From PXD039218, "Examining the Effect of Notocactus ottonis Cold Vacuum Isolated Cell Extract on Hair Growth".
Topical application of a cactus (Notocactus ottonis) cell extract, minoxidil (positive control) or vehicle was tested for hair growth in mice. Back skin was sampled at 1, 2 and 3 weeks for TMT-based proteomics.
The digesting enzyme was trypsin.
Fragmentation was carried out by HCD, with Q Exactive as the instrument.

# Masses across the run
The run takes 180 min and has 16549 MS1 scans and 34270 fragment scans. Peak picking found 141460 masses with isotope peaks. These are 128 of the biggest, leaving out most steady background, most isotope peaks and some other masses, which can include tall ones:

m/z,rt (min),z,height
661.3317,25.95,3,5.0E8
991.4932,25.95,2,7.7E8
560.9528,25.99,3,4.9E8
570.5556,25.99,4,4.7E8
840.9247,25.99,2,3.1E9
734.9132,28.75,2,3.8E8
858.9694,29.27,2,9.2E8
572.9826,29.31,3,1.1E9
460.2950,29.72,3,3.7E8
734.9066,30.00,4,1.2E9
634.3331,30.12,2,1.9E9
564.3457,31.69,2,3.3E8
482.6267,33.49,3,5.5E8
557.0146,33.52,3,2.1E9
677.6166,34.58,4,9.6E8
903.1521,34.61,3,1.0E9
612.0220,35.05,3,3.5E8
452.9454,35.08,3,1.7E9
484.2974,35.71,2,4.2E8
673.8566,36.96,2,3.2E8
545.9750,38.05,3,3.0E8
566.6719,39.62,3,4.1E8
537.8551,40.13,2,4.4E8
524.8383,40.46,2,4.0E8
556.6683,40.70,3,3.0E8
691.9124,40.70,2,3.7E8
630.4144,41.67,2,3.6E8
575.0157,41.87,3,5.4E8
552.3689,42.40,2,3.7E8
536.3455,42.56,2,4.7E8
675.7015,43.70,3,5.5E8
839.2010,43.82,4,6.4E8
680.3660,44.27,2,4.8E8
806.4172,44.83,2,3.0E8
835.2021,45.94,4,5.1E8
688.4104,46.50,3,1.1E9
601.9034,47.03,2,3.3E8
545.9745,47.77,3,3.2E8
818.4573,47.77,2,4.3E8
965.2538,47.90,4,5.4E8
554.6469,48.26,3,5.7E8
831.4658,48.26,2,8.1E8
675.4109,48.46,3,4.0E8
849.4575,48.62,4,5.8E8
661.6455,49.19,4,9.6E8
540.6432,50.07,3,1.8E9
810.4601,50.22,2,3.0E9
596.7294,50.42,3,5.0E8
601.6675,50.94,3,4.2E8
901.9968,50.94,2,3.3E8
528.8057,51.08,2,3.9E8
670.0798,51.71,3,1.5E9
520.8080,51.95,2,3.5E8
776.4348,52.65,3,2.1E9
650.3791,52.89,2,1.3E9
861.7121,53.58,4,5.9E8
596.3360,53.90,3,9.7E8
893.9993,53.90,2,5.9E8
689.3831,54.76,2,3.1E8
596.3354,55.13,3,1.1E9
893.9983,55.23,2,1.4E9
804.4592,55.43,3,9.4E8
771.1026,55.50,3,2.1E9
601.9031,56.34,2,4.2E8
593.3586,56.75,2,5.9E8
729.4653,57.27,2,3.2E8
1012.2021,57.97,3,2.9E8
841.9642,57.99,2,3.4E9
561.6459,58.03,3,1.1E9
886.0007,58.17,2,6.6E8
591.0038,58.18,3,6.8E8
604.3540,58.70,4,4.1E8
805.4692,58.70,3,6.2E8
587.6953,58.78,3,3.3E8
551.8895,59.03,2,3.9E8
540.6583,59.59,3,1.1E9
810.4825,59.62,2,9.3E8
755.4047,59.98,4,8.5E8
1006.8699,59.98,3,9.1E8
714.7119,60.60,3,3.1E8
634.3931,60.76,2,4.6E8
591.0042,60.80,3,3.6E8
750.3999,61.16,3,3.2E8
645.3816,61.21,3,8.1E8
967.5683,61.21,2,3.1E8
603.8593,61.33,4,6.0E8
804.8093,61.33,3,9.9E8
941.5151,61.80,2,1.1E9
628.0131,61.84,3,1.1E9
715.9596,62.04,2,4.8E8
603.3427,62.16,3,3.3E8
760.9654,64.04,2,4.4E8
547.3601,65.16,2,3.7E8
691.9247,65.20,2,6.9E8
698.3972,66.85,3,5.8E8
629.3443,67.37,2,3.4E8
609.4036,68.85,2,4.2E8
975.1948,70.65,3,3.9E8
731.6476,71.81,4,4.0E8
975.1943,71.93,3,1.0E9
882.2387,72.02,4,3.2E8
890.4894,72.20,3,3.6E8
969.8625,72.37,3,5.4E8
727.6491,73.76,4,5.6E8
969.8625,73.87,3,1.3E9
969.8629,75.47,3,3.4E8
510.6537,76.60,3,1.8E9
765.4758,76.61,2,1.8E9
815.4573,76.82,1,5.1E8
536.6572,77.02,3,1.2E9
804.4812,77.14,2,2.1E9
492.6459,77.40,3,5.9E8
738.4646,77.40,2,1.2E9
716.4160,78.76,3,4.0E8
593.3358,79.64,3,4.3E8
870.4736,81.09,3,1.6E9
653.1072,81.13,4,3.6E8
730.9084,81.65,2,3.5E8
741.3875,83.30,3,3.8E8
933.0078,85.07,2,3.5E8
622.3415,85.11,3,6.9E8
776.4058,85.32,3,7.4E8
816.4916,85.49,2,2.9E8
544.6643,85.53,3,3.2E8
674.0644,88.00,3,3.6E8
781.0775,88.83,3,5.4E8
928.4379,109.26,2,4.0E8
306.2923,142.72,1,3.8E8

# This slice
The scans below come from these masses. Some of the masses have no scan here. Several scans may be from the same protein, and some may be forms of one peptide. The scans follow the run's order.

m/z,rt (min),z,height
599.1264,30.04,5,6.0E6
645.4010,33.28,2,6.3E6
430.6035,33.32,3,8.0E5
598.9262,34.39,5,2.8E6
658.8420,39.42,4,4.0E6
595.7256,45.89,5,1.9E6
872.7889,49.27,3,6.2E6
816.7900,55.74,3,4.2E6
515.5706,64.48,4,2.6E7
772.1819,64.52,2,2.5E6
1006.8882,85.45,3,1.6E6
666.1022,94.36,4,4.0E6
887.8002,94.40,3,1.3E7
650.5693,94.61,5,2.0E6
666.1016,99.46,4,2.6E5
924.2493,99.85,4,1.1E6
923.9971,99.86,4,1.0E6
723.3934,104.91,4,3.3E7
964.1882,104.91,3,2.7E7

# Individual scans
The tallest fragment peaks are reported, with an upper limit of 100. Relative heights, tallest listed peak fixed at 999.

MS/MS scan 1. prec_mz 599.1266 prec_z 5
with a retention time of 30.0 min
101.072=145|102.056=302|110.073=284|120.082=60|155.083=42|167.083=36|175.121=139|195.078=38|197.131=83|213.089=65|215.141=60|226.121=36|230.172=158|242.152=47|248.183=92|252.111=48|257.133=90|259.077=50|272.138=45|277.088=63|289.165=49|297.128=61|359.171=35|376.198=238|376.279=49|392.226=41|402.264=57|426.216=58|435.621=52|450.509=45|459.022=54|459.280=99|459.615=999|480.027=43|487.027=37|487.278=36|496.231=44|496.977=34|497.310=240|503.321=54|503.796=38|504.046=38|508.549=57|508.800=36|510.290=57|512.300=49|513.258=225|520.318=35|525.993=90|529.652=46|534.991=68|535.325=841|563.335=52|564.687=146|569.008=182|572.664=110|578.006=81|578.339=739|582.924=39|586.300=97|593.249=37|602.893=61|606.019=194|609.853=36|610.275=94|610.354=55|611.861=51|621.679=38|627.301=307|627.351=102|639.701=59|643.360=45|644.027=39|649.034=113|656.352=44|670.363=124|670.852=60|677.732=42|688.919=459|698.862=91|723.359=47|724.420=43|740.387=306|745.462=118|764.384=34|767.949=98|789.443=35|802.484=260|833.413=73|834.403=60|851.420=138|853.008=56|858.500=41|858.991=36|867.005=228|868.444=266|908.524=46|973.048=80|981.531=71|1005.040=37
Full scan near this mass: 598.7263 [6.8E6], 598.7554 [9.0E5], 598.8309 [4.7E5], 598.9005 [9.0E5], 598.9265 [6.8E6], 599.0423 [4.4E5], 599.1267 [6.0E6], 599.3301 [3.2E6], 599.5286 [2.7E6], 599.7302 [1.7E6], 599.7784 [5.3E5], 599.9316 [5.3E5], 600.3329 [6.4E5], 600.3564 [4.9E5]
Possible identities:
- [+229.1629]-K[+229.1629]K[+229.1629]MEGDLNEM[+15.9949]EIQLNHSNR isolated at M+2: almost certain
Annotation: 101.072: immonium Q; 102.056: immonium E; 110.073: immonium H; 175.121: y1; 230.172: tag ion; 242.152: int(IQ); 252.111: int(NH); 257.133: y4 2+; 259.077: int(EM[+15.9949]-H2O); 272.138: y2-NH3; 277.088: int(EM[+15.9949]); 289.165: y2; 359.171: y3-NH3; 376.198: y3; 402.264: b4 3+; 426.216: y7-NH3 2+; 459.615: b6 3+; 496.231: y4-NH3; 497.310: b7 3+; 513.258: y4; 535.325: b8 3+; 578.339: b9 3+; 602.893: b4 2+; 610.275: y5-NH3; 627.301: y5; 627.351: b10 3+; 670.363: b11 3+; 688.919: b6 2+; 723.359: y6-NH3; 740.387: y6; 745.462: b7 2+; 802.484: b8 2+; 851.420: y7-NH3; 858.500: b9-NH3 2+; 867.005: b9 2+; 868.444: y7; 981.531: y8; 1005.040: b11 2+

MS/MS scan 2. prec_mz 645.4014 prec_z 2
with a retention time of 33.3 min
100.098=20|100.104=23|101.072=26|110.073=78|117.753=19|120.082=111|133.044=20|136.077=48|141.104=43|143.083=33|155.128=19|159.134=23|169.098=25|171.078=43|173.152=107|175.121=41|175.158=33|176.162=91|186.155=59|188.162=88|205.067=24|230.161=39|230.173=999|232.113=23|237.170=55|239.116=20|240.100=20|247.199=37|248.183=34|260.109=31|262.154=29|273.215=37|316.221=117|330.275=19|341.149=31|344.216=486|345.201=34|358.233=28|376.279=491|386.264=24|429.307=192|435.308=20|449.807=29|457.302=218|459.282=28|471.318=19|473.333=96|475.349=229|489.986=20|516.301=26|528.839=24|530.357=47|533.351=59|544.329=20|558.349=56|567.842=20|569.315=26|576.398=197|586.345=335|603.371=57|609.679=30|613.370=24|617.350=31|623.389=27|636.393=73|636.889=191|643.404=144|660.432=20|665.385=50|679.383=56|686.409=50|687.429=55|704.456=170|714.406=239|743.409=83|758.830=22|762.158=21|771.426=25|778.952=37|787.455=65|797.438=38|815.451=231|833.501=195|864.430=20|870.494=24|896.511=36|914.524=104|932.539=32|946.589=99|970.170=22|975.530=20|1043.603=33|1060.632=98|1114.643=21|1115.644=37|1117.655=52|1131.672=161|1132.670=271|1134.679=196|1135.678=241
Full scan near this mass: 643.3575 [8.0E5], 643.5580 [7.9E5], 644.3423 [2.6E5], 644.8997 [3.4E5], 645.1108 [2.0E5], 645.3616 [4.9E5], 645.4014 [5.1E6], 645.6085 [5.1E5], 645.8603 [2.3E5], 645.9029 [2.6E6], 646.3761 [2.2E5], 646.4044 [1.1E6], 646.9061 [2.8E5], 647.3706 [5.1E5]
Possible identities:
- [+229.1629]-NLEQTVK[+229.1629]: almost certain
Annotation: 101.072: immonium Q; 230.173: tag ion; 316.221: a1; 344.216: b1; 376.279: y1; 429.307: a2; 457.302: b2; 475.349: y2; 558.349: a3; 569.315: b3-NH3; 576.398: y3; 586.345: b3; 636.393: parent-H2O 2+; 636.889: parent-NH3 2+; 686.409: a4; 687.429: y4-NH3; 704.456: y4; 714.406: b4; 787.455: a5; 797.438: b5-H2O; 815.451: b5; 833.501: y5; 896.511: b6-H2O; 914.524: b6; 946.589: y6

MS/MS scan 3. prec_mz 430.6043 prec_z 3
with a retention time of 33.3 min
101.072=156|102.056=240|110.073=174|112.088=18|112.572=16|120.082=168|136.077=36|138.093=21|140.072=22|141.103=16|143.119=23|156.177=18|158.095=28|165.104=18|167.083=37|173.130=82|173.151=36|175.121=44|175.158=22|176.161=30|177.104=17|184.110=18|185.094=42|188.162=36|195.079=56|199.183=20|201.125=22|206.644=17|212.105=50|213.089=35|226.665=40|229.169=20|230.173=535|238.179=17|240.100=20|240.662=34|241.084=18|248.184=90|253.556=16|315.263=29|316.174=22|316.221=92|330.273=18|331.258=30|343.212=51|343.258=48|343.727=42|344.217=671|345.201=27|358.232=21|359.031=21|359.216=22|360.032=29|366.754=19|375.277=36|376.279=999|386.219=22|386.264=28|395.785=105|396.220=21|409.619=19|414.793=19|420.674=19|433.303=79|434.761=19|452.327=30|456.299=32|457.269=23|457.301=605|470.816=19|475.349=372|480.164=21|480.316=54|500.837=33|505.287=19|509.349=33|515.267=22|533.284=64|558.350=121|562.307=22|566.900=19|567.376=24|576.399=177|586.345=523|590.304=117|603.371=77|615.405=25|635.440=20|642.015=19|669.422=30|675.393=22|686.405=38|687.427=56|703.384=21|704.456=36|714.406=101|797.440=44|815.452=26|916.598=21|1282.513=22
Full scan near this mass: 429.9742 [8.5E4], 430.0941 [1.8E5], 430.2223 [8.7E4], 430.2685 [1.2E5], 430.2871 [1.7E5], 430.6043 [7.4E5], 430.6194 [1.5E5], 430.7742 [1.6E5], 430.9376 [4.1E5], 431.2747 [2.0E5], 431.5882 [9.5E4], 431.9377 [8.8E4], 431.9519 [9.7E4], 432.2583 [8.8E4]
The same neutral mass as scan 2, at another charge and at about the same time. Recurring here: scan 2's b2, b3, b4, b5, y1, y2, y3 and y4.
Possible identities:
- [+229.1629]-NLEQTVK[+229.1629]: almost certain
Annotation: 101.072: immonium Q; 102.056: immonium E; 173.130: int(TV-CO); 201.125: int(TV); 230.173: tag ion; 238.179: y2 2+; 316.221: a1; 343.727: y4-H2O 2+; 344.217: b1; 376.279: y1; 457.301: b2; 475.349: y2; 558.350: a3; 576.399: y3; 586.345: b3; 687.427: y4-NH3; 704.456: y4; 714.406: b4; 797.440: b5-H2O; 815.452: b5

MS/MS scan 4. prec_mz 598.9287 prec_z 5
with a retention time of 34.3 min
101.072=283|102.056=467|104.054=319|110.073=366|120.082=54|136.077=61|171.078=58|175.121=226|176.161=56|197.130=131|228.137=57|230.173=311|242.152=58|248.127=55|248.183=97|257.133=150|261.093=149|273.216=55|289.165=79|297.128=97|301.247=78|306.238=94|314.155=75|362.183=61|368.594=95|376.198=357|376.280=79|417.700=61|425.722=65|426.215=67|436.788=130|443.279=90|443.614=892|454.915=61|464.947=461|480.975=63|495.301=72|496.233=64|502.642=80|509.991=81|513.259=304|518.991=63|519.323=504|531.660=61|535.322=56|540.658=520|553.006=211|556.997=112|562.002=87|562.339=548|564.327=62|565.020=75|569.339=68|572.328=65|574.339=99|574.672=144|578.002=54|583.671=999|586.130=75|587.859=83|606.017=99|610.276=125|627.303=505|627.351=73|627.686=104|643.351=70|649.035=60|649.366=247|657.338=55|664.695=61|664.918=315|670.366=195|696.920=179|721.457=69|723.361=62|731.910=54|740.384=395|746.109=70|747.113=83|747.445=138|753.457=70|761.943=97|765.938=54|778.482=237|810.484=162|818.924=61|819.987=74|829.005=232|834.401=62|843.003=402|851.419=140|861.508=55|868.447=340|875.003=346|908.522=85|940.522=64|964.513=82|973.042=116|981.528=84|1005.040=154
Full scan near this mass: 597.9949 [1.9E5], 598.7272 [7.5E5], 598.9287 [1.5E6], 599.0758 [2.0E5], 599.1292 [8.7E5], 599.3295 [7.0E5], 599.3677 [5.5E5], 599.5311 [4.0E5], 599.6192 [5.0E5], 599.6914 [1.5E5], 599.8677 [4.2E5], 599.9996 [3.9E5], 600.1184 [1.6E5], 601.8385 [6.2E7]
Possible identities:
- [+229.1629]-K[+229.1629]K[+229.1629]M[+15.9949]EGDLNEMEIQLNHSNR isolated at M+1: almost certain
Annotation: 101.072: immonium Q; 102.056: immonium E; 104.054: immonium M; 110.073: immonium H; 175.121: y1; 228.137: int(LN); 230.173: tag ion; 242.152: int(IQ); 248.127: y4-H2O 2+; 257.133: y4 2+; 261.093: int(EM); 289.165: y2; 314.155: y5 2+; 362.183: y6-NH3 2+; 376.198: y3; 425.722: y7-H2O 2+; 426.215: y7-NH3 2+; 464.947: b6 3+; 496.233: y4-NH3; 502.642: b7 3+; 513.259: y4; 540.658: b8 3+; 583.671: b9 3+; 610.276: y5-NH3; 627.303: y5; 627.351: b10 3+; 627.686: b10 3+ 13C; 670.366: b11 3+; 696.920: b6 2+; 723.361: y6-NH3; 740.384: y6; 753.457: b7 2+; 810.484: b8 2+; 851.419: y7-NH3; 868.447: y7; 875.003: b9 2+; 940.522: b10 2+; 964.513: y8-NH3; 981.528: y8; 1005.040: b11 2+

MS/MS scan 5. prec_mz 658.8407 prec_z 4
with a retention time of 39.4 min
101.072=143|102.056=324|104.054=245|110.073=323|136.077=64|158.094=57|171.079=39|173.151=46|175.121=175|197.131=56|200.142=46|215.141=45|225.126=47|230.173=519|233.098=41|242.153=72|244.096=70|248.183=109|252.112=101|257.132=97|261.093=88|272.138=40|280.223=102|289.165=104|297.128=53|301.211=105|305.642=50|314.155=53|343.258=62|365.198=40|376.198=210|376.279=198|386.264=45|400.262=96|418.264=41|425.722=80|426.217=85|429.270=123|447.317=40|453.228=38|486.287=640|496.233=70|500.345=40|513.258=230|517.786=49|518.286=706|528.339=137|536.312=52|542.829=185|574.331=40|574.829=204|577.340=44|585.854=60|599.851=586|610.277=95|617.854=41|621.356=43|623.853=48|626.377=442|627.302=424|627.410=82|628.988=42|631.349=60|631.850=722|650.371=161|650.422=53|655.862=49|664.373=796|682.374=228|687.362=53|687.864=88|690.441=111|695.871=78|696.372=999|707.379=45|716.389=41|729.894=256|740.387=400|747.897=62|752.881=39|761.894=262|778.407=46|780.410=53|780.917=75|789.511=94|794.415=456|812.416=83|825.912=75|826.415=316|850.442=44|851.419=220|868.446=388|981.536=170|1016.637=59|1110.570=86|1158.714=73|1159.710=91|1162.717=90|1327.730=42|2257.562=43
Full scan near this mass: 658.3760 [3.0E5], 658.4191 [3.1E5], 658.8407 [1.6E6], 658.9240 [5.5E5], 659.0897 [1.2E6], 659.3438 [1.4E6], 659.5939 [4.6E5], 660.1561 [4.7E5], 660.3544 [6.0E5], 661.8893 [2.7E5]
Possible identities:
- [+229.1629]-K[+229.1629]M[+15.9949]EGDLNEMEIQLNHSNR: almost certain
Annotation: 101.072: immonium Q; 102.056: immonium E; 104.054: immonium M; 110.073: immonium H; 158.094: y1-NH3; 175.121: y1; 230.173: tag ion; 233.098: int(EM-CO); 242.153: int(IQ); 244.096: int(NE); 252.112: int(NH); 257.132: y4 2+; 261.093: int(EM); 272.138: y2-NH3; 289.165: y2; 305.642: y5-NH3 2+; 314.155: y5 2+; 365.198: int(LNH); 376.198: y3; 425.722: y7-H2O 2+; 426.217: y7-NH3 2+; 496.233: y4-NH3; 513.258: y4; 518.286: b5 2+; 574.829: b6 2+; 610.277: y5-NH3; 627.302: y5; 631.850: b7 2+; 687.362: b8-H2O 2+; 687.864: b8-NH3 2+; 696.372: b8 2+; 740.387: y6; 752.881: b9-H2O 2+; 761.894: b9 2+; 826.415: b10 2+; 850.442: y7-H2O; 851.419: y7-NH3; 868.446: y7; 981.536: y8; 1110.570: y9

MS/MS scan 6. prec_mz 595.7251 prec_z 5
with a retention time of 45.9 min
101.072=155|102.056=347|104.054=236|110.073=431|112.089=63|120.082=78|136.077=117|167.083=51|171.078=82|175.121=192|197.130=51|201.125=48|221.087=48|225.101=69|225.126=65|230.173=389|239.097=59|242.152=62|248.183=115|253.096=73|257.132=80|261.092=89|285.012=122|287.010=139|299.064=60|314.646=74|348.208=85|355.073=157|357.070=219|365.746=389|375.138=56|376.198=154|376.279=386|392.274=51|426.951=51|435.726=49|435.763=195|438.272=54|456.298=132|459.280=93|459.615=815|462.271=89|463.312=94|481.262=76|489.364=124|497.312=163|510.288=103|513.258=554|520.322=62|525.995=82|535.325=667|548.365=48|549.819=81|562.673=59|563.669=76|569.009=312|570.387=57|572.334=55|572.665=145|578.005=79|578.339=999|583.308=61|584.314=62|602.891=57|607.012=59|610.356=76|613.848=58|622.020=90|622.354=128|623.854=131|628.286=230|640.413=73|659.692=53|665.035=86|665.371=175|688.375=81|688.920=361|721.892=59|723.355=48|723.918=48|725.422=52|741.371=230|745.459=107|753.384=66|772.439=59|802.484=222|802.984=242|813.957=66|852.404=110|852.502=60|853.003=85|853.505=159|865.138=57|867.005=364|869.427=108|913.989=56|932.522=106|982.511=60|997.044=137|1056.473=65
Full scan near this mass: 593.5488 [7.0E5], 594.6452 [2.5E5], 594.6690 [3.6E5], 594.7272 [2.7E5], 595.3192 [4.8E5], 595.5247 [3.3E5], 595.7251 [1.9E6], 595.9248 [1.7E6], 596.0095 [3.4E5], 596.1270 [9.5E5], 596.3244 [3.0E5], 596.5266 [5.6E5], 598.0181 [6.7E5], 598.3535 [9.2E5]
Compared with scan 5, the neutral mass is about 342.26 Da heavier. Recurring here: that scan's y1, y3, y4 and y4 2+.
Possible identities:
- [+229.1629]-K[+229.1629]K[+229.1629]MEGDLNEMEIQLN[+0.9840]HSNR: almost certain
Annotation: 101.072: immonium Q; 102.056: immonium E; 104.054: immonium M; 110.073: immonium H; 112.089: immonium R-NH3; 175.121: y1; 225.101: int(HS); 230.173: tag ion; 242.152: int(IQ); 253.096: int(N[+0.9840]H); 257.132: y4 2+; 261.092: int(ME); 314.646: y5 2+; 375.138: int(NEM); 376.198: y3; 459.615: b6 3+; 497.312: b7 3+; 513.258: y4; 535.325: b8 3+; 578.339: b9 3+; 602.891: b4 2+; 622.020: b10 3+; 622.354: b10 3+ 13C; 628.286: y5; 665.035: b11 3+; 665.371: b11 3+ 13C; 688.920: b6 2+; 723.355: y6-H2O; 741.371: y6; 745.459: b7 2+; 802.484: b8 2+; 802.984: b8 2+ 13C; 852.404: y7-NH3; 867.005: b9 2+; 869.427: y7; 932.522: b10 2+; 982.511: y8; 997.044: b11 2+

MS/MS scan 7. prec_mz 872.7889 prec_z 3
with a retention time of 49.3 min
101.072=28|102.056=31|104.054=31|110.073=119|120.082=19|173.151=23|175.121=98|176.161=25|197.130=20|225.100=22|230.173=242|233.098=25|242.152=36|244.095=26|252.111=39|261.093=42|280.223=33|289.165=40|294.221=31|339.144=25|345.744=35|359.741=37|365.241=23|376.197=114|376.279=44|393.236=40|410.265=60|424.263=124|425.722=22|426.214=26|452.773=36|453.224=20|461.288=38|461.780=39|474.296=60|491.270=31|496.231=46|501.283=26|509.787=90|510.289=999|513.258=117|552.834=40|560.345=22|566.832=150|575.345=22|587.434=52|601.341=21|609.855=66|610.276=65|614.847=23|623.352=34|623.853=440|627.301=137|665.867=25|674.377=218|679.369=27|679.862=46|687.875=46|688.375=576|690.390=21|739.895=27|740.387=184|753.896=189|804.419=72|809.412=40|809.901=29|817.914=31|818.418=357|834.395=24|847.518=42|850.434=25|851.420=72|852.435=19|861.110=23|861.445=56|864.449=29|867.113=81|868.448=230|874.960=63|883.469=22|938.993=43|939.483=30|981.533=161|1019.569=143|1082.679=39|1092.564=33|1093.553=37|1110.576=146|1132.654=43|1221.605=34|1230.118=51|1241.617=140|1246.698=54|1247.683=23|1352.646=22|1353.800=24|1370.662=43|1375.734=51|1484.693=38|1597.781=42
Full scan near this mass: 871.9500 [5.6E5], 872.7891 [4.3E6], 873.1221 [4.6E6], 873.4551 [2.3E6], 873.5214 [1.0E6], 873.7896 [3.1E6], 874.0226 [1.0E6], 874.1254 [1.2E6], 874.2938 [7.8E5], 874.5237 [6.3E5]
Compared with scan 5, this peptide measures about 15.99 Da lighter. The peaks in common include scan 5's y2, y3, y4, y5, y6, y7, y8 and y9. Shifted by that mass, divided by the ion's charge: that scan's b5 2+ to 510.289, b6 2+ to 566.832, b7 2+ to 623.853, b8 2+ to 688.375, b9 2+ to 753.896.
Possible identities:
- [+229.1629]-K[+229.1629]MEGDLNEMEIQLNHSNR: almost certain
Annotation: 101.072: immonium Q; 102.056: immonium E; 104.054: immonium M; 110.073: immonium H; 175.121: y1; 225.100: int(HS); 230.173: tag ion; 233.098: int(ME-CO); 242.152: int(IQ); 244.095: int(NE); 252.111: int(NH); 261.093: int(ME); 289.165: y2; 294.221: b1 2+; 339.144: int(NHS); 359.741: b2 2+; 376.197: y3; 424.263: b3 2+; 425.722: y7-H2O 2+; 426.214: y7-NH3 2+; 452.773: b4 2+; 491.270: y8 2+; 496.231: y4-NH3; 501.283: b5-H2O 2+; 510.289: b5 2+; 513.258: y4; 566.832: b6 2+; 587.434: b1; 610.276: y5-NH3; 614.847: b7-H2O 2+; 623.853: b7 2+; 627.301: y5; 679.369: b8-H2O 2+; 679.862: b8-NH3 2+; 688.375: b8 2+; 740.387: y6; 753.896: b9 2+; 809.412: b10-H2O 2+; 809.901: b10-NH3 2+; 818.418: b10 2+; 847.518: b3; 850.434: y7-H2O; 851.420: y7-NH3; 867.113: parent-NH3 3+; 868.448: y7; 874.960: b11 2+; 938.993: b12 2+; 981.533: y8; 1019.569: b5; 1092.564: y9-H2O; 1093.553: y9-NH3; 1110.576: y9; 1132.654: b6; 1241.617: y10; 1246.698: b7; 1352.646: y11-H2O; 1370.662: y11; 1375.734: b8; 1484.693: y12; 1597.781: y13

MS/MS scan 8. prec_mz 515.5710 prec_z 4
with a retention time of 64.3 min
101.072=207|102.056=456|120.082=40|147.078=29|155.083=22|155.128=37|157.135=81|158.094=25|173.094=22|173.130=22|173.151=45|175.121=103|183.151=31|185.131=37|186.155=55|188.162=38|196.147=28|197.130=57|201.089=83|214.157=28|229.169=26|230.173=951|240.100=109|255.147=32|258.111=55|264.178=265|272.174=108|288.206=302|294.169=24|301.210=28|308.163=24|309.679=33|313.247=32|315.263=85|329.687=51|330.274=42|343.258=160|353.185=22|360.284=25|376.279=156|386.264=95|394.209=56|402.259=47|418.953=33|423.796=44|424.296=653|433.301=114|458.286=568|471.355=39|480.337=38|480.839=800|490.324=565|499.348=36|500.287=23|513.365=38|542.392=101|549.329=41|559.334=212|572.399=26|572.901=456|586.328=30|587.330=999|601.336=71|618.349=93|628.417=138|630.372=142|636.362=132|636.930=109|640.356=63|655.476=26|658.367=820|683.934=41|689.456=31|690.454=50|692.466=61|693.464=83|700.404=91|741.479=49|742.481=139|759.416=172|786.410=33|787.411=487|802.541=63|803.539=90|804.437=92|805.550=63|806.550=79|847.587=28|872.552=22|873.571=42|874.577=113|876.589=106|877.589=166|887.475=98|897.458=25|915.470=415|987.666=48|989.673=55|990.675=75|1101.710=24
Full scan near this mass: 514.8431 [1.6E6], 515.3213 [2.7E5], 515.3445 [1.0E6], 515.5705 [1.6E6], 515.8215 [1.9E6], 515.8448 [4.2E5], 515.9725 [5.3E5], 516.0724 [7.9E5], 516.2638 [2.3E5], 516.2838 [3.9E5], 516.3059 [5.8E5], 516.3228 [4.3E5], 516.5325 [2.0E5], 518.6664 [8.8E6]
Possible identities:
- [+229.1629]-LDEAEQLALK[+229.1629]GGK[+229.1629]: about even
- [+229.1629]-LDEAEQIALK[+229.1629]GGK[+229.1629]: about even
The I/L forms fit the peaks equally well.
Annotation for the first candidate: 101.072: immonium Q; 102.056: immonium E; 157.135: int(LA-CO); 173.094: int(EA-CO); 185.131: int(LA); 201.089: int(EA); 230.173: tag ion; 240.100: int(EQ-H2O); 258.111: int(EQ); 315.263: a1; 343.258: b1; 376.279: y1; 424.296: y4 2+; 433.301: y2; 458.286: b2; 471.355: int(LK[+229.1629]); 480.839: y5 2+; 490.324: y3; 542.392: int(ALK[+229.1629]); 559.334: a3; 572.901: y7 2+; 587.330: b3; 628.417: y8-NH3 2+; 630.372: a4; 636.930: y8 2+; 640.356: b4-H2O; 655.476: int(LALK[+229.1629]); 658.367: b4; 759.416: a5; 787.411: b5; 847.587: y4; 887.475: a6; 897.458: b6-H2O; 915.470: b6

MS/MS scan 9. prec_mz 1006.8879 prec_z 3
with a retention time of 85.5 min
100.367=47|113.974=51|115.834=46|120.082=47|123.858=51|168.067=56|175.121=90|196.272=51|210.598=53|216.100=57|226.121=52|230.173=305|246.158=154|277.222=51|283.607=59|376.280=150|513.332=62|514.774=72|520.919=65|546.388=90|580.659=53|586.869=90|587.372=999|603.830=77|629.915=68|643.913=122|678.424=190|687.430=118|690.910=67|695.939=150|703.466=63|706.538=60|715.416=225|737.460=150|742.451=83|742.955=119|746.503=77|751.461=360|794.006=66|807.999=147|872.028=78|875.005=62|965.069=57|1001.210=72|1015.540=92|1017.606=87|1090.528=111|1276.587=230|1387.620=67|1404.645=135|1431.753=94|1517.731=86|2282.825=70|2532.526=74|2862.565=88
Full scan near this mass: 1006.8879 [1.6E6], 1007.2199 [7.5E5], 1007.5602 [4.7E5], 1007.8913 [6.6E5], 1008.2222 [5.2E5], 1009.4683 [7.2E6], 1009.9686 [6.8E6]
Possible identities:
- [+229.1629]-KK[+229.1629]LETDISQIQGEMEDIVQEAR: more likely than not
- K[+229.1629]K[+229.1629]LETDISQIQGEMEDIVQEAR: less likely
The peaks do not settle the modification site.
Annotation for the first candidate: 175.121: y1; 216.100: int(SQ); 230.173: tag ion; 246.158: y2; 587.372: b6 2+; 643.913: b7 2+; 678.424: b8-H2O 2+; 687.430: b8 2+; 715.416: y6; 742.451: b9-H2O 2+; 742.955: b9-NH3 2+; 751.461: b9 2+; 807.999: b10 2+; 872.028: b11 2+; 965.069: b13 2+; 1001.210: parent-NH3 3+; 1090.528: y9; 1276.587: y11; 1387.620: y12-NH3; 1404.645: y12; 1517.731: y13

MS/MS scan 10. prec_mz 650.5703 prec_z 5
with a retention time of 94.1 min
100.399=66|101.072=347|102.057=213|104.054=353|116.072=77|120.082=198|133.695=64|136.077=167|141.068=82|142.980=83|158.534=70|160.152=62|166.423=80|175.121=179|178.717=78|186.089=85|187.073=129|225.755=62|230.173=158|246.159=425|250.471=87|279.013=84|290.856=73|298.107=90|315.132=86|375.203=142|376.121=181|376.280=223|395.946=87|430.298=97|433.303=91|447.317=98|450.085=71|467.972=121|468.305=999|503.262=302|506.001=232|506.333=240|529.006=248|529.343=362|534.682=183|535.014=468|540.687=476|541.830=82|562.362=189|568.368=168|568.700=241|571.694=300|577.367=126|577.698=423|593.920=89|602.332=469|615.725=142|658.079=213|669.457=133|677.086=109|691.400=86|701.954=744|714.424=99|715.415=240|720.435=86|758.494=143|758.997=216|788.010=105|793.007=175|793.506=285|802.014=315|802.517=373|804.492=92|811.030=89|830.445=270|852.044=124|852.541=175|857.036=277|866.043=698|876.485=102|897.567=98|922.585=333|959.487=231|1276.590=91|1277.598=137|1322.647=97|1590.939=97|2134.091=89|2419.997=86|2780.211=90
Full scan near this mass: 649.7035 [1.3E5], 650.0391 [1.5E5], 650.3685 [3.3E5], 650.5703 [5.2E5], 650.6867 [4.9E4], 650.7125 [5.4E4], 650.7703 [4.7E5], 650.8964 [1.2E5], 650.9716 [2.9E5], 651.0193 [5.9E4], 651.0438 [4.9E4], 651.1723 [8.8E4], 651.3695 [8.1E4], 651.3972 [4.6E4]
Possible identities:
- [+229.1629]-K[+229.1629]K[+229.1629]LETDISQIQGEMEDIVQEAR isolated at M+1: almost certain
Annotation: 101.072: immonium Q; 102.057: immonium E; 104.054: immonium M; 175.121: y1; 186.089: int(QG); 187.073: int(GE); 230.173: tag ion; 246.159: y2; 315.132: int(QGE); 375.203: y3; 376.121: int(MED); 468.305: b6 3+; 503.262: y4; 506.001: b7 3+; 506.333: b7 3+ 13C; 535.014: b8 3+; 577.698: b9 3+; 593.920: b4 2+; 602.332: y5; 658.079: b11 3+; 677.086: b12 3+; 701.954: b6 2+; 715.415: y6; 758.494: b7 2+; 758.997: b7 2+ 13C; 793.007: b8-H2O 2+; 793.506: b8-NH3 2+; 802.014: b8 2+; 802.517: b8 2+ 13C; 830.445: y7; 857.036: b9-H2O 2+; 866.043: b9 2+; 922.585: b10 2+; 959.487: y8; 1276.590: y11; 1277.598: y11 13C

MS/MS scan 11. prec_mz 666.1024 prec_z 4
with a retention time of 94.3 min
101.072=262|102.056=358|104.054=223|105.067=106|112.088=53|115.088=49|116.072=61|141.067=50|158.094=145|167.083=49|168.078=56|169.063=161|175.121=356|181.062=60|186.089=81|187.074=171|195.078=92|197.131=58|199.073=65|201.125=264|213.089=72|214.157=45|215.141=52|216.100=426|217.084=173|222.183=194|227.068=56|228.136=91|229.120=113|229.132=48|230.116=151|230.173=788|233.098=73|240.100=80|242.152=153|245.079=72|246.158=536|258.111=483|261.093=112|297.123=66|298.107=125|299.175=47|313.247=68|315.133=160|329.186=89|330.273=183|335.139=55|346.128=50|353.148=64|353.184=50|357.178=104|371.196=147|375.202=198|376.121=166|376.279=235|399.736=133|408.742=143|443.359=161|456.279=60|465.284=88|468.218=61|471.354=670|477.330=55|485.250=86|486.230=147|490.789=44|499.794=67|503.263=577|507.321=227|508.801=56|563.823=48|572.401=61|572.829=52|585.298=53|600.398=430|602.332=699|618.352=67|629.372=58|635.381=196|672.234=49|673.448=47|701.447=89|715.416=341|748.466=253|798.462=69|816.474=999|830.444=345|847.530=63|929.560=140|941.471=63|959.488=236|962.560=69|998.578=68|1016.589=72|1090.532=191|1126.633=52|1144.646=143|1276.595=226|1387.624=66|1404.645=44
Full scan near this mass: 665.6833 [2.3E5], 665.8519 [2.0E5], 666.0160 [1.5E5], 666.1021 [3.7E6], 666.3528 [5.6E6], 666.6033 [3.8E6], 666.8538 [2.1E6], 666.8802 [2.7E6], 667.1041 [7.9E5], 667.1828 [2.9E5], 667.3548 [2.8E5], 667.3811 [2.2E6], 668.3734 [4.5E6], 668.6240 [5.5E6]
Possible identities:
- K[+229.1629]LETDISQIQGEMEDIVQEAR: almost certain
Annotation: 101.072: immonium Q; 102.056: immonium E; 104.054: immonium M; 112.088: immonium R-NH3; 158.094: y1-NH3; 169.063: int(GE-H2O); 175.121: y1; 186.089: int(QG); 187.074: int(GE); 199.073: int(TD-H2O); 201.125: int(IS); 214.157: int(QI-CO); 216.100: int(SQ); 217.084: int(TD); 227.068: int(ED-H2O); 228.136: int(VQ); 229.120: int(DI); 229.132: y2-NH3; 230.116: int(QE-CO); 230.173: tag ion; 233.098: int(EM-CO); 240.100: int(QE-H2O); 242.152: int(QI); 245.079: int(ED); 246.158: y2; 258.111: int(QE); 261.093: int(EM); 297.123: int(QGE-H2O); 299.175: int(IQG); 315.133: int(QGE); 329.186: int(ISQ); 330.273: a1; 346.128: int(ETD); 357.178: int(VQE); 375.202: y3; 376.121: int(MED); 399.736: b5-H2O 2+; 408.742: b5 2+; 443.359: a2; 456.279: b6-H2O 2+; 465.284: b6 2+; 471.354: b2; 485.250: y4-H2O; 499.794: b7-H2O 2+; 503.263: y4; 508.801: b7 2+; 563.823: b8-H2O 2+; 572.401: a3; 572.829: b8 2+; 600.398: b3; 602.332: y5; 629.372: b9 2+; 673.448: a4; 701.447: b4; 715.416: y6; 798.462: b5-H2O; 816.474: b5; 830.444: y7; 929.560: b6; 941.471: y8-H2O; 959.488: y8; 998.578: b7-H2O; 1016.589: b7; 1090.532: y9; 1126.633: b8-H2O; 1144.646: b8; 1276.595: y11; 1387.624: y12-NH3; 1404.645: y12

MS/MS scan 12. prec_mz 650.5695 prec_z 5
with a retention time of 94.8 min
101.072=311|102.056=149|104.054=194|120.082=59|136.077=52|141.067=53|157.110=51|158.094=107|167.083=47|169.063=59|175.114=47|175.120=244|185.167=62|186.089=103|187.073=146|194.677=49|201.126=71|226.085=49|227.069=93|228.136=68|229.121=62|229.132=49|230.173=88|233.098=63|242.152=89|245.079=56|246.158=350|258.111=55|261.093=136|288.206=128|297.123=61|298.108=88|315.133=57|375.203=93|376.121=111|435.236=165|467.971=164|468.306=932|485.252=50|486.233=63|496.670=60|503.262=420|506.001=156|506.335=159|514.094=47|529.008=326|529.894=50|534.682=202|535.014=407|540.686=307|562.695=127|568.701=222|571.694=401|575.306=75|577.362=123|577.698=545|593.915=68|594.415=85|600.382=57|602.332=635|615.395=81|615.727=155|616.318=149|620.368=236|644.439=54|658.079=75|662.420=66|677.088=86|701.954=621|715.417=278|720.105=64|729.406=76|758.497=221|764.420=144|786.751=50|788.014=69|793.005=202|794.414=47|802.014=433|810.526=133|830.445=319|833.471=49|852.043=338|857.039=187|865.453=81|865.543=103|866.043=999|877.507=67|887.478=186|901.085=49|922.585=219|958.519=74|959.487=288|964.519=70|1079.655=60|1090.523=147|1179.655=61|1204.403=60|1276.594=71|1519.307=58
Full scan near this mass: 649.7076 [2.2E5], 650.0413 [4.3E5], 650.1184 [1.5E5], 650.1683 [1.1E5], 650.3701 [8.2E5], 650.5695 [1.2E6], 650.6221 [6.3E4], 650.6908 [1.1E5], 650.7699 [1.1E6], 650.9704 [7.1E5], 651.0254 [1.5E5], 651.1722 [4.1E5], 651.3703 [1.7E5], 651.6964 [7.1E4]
Possible identities:
- [+229.1629]-K[+229.1629]K[+229.1629]LETDISQIQGEMEDIVQEAR isolated at M+1: almost certain
Annotation: 101.072: immonium Q; 102.056: immonium E; 104.054: immonium M; 157.110: y1-H2O; 158.094: y1-NH3; 169.063: int(GE-H2O); 175.120: y1; 186.089: int(QG); 187.073: int(GE); 201.126: int(IS); 227.069: int(ED-H2O); 228.136: int(VQ); 229.121: int(DI); 229.132: y2-NH3; 230.173: tag ion; 233.098: int(EM-CO); 242.152: int(QI); 245.079: int(ED); 246.158: y2; 258.111: int(QE); 261.093: int(EM); 297.123: int(QGE-H2O); 315.133: int(QGE); 375.203: y3; 376.121: int(MED); 468.306: b6 3+; 485.252: y4-H2O; 486.233: y4-NH3; 503.262: y4; 506.001: b7 3+; 506.335: b7 3+ 13C; 535.014: b8 3+; 577.698: b9 3+; 593.915: b4 2+; 594.415: b4 2+ 13C; 602.332: y5; 615.395: b10 3+; 615.727: b10 3+ 13C; 644.439: b5 2+; 658.079: b11 3+; 677.088: b12 3+; 701.954: b6 2+; 715.417: y6; 720.105: b13 3+; 758.497: b7 2+; 793.005: b8-H2O 2+; 802.014: b8 2+; 830.445: y7; 857.039: b9-H2O 2+; 866.043: b9 2+; 922.585: b10 2+; 959.487: y8; 1079.655: b13 2+; 1090.523: y9; 1276.594: y11

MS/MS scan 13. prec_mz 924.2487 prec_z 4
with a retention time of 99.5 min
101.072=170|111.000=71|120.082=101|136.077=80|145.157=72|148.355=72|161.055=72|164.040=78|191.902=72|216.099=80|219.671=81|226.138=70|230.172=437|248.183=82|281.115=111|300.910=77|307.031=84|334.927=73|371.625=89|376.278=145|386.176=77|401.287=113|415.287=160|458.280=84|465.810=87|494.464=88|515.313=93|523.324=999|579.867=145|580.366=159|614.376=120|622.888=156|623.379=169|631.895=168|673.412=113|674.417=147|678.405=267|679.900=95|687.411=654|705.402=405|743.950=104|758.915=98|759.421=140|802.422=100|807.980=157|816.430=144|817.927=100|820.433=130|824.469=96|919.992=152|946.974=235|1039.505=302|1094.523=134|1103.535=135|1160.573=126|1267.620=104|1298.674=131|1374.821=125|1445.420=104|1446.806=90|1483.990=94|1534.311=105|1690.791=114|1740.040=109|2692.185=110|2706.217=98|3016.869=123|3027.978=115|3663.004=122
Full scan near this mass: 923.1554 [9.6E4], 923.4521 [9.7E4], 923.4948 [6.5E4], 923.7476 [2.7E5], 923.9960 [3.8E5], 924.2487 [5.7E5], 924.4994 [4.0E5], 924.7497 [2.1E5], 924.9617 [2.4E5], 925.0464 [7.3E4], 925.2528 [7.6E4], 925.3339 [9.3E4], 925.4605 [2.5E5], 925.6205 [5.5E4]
Possible identities:
- [+229.1629]-K[+229.1629]LETDISQIQGEMEDIVQEARN[+0.9840]AEEK[+229.1629] isolated at M+2: highly likely
Annotation: 101.072: immonium Q; 216.099: int(SQ); 230.172: tag ion; 376.278: y1; 415.287: b3 2+; 465.810: b4 2+; 523.324: b5 2+; 579.867: b6 2+; 580.366: b6 2+ 13C; 614.376: b7-H2O 2+; 623.379: b7 2+; 678.405: b8-H2O 2+; 687.411: b8 2+; 705.402: y4; 743.950: b9 2+; 758.915: y11 2+; 759.421: y11 2+ 13C; 802.422: y5-H2O; 807.980: b10 2+; 816.430: y12 2+; 820.433: y5; 1039.505: y16 2+; 1094.523: y17-H2O 2+; 1103.535: y17 2+; 1267.620: y20 2+

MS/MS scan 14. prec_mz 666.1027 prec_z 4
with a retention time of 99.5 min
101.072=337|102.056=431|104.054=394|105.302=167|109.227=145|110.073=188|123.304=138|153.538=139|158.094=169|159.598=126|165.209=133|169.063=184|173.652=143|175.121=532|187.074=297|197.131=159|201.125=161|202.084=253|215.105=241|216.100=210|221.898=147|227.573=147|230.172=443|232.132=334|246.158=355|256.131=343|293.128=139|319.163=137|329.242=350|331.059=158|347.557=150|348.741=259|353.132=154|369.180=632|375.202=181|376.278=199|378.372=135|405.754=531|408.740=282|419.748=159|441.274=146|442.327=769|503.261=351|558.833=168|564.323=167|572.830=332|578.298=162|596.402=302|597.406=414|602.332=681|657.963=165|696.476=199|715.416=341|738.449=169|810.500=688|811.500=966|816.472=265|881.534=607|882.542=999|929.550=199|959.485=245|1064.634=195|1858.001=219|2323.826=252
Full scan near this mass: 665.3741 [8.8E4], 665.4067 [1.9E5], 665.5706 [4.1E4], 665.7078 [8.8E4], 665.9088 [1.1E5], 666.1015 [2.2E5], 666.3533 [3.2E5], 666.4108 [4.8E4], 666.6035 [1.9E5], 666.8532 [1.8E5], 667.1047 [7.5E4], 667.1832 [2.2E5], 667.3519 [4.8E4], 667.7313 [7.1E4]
The same precursor as scan 11, but 5 min later. A modification may sit on another residue here, which would move the fragments between the two sites. Shared peaks include scan 11's b8 2+, y1, y2, y3, y4, y5, y6 and y8.
Possible identities:
- [+229.1629]-KLETDISQIQGEMEDIVQEAR: about even
- K[+229.1629]LETDISQIQGEMEDIVQEAR: about even
The peaks do not settle the modification site.
Annotation for the first candidate: 101.072: immonium Q; 102.056: immonium E; 104.054: immonium M; 158.094: y1-NH3; 175.121: y1; 230.172: tag ion; 246.158: y2; 375.202: y3; 408.740: b5 2+; 503.261: y4; 572.830: b8 2+; 602.332: y5; 715.416: y6; 816.472: b5; 929.550: b6; 959.485: y8

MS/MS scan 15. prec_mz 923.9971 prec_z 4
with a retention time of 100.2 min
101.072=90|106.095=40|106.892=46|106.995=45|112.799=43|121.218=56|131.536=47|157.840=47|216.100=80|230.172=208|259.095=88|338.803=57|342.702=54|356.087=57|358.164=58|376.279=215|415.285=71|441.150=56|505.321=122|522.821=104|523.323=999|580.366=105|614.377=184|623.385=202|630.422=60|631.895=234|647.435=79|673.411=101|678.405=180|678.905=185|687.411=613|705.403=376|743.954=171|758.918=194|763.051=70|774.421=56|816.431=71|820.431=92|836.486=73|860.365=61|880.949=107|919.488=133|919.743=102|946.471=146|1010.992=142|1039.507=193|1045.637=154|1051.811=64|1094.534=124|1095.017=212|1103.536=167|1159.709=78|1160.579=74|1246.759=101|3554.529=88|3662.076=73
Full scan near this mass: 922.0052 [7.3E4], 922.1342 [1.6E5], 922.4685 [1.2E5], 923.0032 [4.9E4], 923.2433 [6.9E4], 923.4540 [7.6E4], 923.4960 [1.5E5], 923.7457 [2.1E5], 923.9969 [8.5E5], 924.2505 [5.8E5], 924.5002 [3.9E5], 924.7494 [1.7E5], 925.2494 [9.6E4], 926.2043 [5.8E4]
Possible identities:
- [+229.1629]-K[+229.1629]LETDISQIQGEMEDIVQEARN[+0.9840]AEEK[+229.1629] isolated at M+1: highly likely
Annotation: 101.072: immonium Q; 216.100: int(SQ); 230.172: tag ion; 259.095: int(EE); 358.164: int(EDI); 376.279: y1; 415.285: b3 2+; 505.321: y2; 523.323: b5 2+; 614.377: b7-H2O 2+; 623.385: b7 2+; 678.405: b8-H2O 2+; 678.905: b8-H2O 2+ 13C; 687.411: b8 2+; 705.403: y4; 743.954: b9 2+; 758.918: y11 2+; 816.431: y12 2+; 820.431: y5; 836.486: b11 2+; 880.949: y13 2+; 919.488: parent-NH3 4+; 919.743: parent-NH3 4+ 13C; 946.471: y14 2+; 1010.992: y15 2+; 1039.507: y16 2+; 1045.637: b5; 1094.534: y17-H2O 2+; 1095.017: y17-NH3 2+; 1103.536: y17 2+

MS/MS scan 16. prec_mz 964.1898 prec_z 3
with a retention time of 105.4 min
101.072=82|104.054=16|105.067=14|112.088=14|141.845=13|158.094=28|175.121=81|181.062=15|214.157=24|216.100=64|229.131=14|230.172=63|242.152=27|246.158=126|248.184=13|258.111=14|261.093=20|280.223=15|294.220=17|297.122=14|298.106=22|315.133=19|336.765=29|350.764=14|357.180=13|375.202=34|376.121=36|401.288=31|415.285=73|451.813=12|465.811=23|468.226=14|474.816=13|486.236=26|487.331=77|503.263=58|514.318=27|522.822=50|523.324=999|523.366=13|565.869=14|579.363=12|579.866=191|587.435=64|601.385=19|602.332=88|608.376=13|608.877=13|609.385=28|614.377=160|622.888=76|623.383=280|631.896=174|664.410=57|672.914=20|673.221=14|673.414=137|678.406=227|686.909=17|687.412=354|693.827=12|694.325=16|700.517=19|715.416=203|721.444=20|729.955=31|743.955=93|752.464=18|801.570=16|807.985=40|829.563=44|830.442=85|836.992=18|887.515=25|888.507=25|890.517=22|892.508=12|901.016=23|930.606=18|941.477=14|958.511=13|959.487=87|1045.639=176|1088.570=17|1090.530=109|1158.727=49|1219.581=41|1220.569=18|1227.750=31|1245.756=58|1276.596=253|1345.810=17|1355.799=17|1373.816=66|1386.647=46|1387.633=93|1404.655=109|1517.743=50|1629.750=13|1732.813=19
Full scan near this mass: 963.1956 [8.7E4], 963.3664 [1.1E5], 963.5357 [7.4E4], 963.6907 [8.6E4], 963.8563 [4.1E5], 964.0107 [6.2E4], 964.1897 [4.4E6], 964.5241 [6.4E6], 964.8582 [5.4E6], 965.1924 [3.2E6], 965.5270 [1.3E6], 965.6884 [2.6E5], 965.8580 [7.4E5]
Compared with scan 11, this peptide measures about 229.17 Da heavier. The peaks in common include scan 11's y4, y5, y6, y7, y8, y9, y11 and y12. Moved by the same mass, divided by the ion's charge: that scan's b2 to 700.517, b3 to 829.563, b4 to 930.606, b5 to 1045.639, b5 2+ to 523.324.
Possible identities:
- [+229.1629]-K[+229.1629]LETDISQIQGEMEDIVQEAR: almost certain
Annotation: 101.072: immonium Q; 104.054: immonium M; 112.088: immonium R-NH3; 158.094: y1-NH3; 175.121: y1; 214.157: int(QI-CO); 216.100: int(SQ); 229.131: y2-NH3; 230.172: tag ion; 242.152: int(QI); 246.158: y2; 258.111: int(QE); 261.093: int(EM); 294.220: b1 2+; 297.122: int(QGE-H2O); 315.133: int(QGE); 350.764: b2 2+; 357.180: int(VQE); 375.202: y3; 376.121: int(MED); 415.285: b3 2+; 465.811: b4 2+; 486.236: y4-NH3; 503.263: y4; 514.318: b5-H2O 2+; 523.324: b5 2+; 579.866: b6 2+; 587.435: b1; 602.332: y5; 614.377: b7-H2O 2+; 623.383: b7 2+; 678.406: b8-H2O 2+; 687.412: b8 2+; 693.827: y12-H2O 2+; 694.325: y12-NH3 2+; 700.517: b2; 715.416: y6; 743.955: b9 2+; 801.570: a3; 807.985: b10 2+; 829.563: b3; 830.442: y7; 892.508: b12-NH3 2+; 901.016: b12 2+; 930.606: b4; 941.477: y8-H2O; 958.511: parent-NH3 3+; 959.487: y8; 1045.639: b5; 1088.570: b15 2+; 1090.530: y9; 1158.727: b6; 1219.581: y10; 1227.750: b7-H2O; 1245.756: b7; 1276.596: y11; 1355.799: b8-H2O; 1373.816: b8; 1386.647: y12-H2O; 1387.633: y12-NH3; 1404.655: y12; 1517.743: y13

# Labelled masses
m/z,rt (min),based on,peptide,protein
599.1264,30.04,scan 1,[+229.1629]-K[+229.1629]K[+229.1629]MEGDLNEM[+15.9949]EIQLNHSNR isolated at M+2,Myh1 (or a close relative)
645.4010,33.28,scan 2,[+229.1629]-NLEQTVK[+229.1629],Myh1 (or a close relative)
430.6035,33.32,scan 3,[+229.1629]-NLEQTVK[+229.1629],Myh1 (or a close relative)
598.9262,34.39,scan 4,[+229.1629]-K[+229.1629]K[+229.1629]M[+15.9949]EGDLNEMEIQLNHSNR isolated at M+1,Myh1 (or a close relative)
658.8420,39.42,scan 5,[+229.1629]-K[+229.1629]M[+15.9949]EGDLNEMEIQLNHSNR,Myh1 (or a close relative)
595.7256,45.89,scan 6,[+229.1629]-K[+229.1629]K[+229.1629]MEGDLNEMEIQLN[+0.9840]HSNR,Myh1 (or a close relative)
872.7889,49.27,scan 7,[+229.1629]-K[+229.1629]MEGDLNEMEIQLNHSNR,Myh1 (or a close relative)
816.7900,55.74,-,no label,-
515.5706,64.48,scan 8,[+229.1629]-LDEAEQLALK[+229.1629]GGK[+229.1629] (I or L uncertain),Myh1 (or a close relative)
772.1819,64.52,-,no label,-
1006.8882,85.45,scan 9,[+229.1629]-KK[+229.1629]LETDISQIQGEMEDIVQEAR (site uncertain),Myh1 (or a close relative)
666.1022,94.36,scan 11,K[+229.1629]LETDISQIQGEMEDIVQEAR,Myh1 (or a close relative)
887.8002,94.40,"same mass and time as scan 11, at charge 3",K[+229.1629]LETDISQIQGEMEDIVQEAR,Myh1 (or a close relative)
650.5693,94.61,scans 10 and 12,[+229.1629]-K[+229.1629]K[+229.1629]LETDISQIQGEMEDIVQEAR isolated at M+1,Myh1 (or a close relative)
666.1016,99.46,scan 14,[+229.1629]-KLETDISQIQGEMEDIVQEAR (site uncertain),Myh1 (or a close relative)
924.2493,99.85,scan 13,[+229.1629]-K[+229.1629]LETDISQIQGEMEDIVQEARN[+0.9840]AEEK[+229.1629] isolated at M+2,Myh1 (or a close relative)
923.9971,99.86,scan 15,[+229.1629]-K[+229.1629]LETDISQIQGEMEDIVQEARN[+0.9840]AEEK[+229.1629] isolated at M+1,Myh1 (or a close relative)
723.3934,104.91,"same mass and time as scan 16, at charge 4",[+229.1629]-K[+229.1629]LETDISQIQGEMEDIVQEAR,Myh1 (or a close relative)
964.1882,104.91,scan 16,[+229.1629]-K[+229.1629]LETDISQIQGEMEDIVQEAR,Myh1 (or a close relative)

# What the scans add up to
- Scans 1, 2, 3, 4, 5, 6, 7, 8, 9, 10, 11, 12, 13, 14, 15 and 16: 7 peptides of Myosin-1 (Myh1, Q5SX40, Mus musculus). These scans cover residues 1623-1641, 1735-1761, 1792-1798 and 1804-1816 of its 1942 residues. Each could also come from a close relative.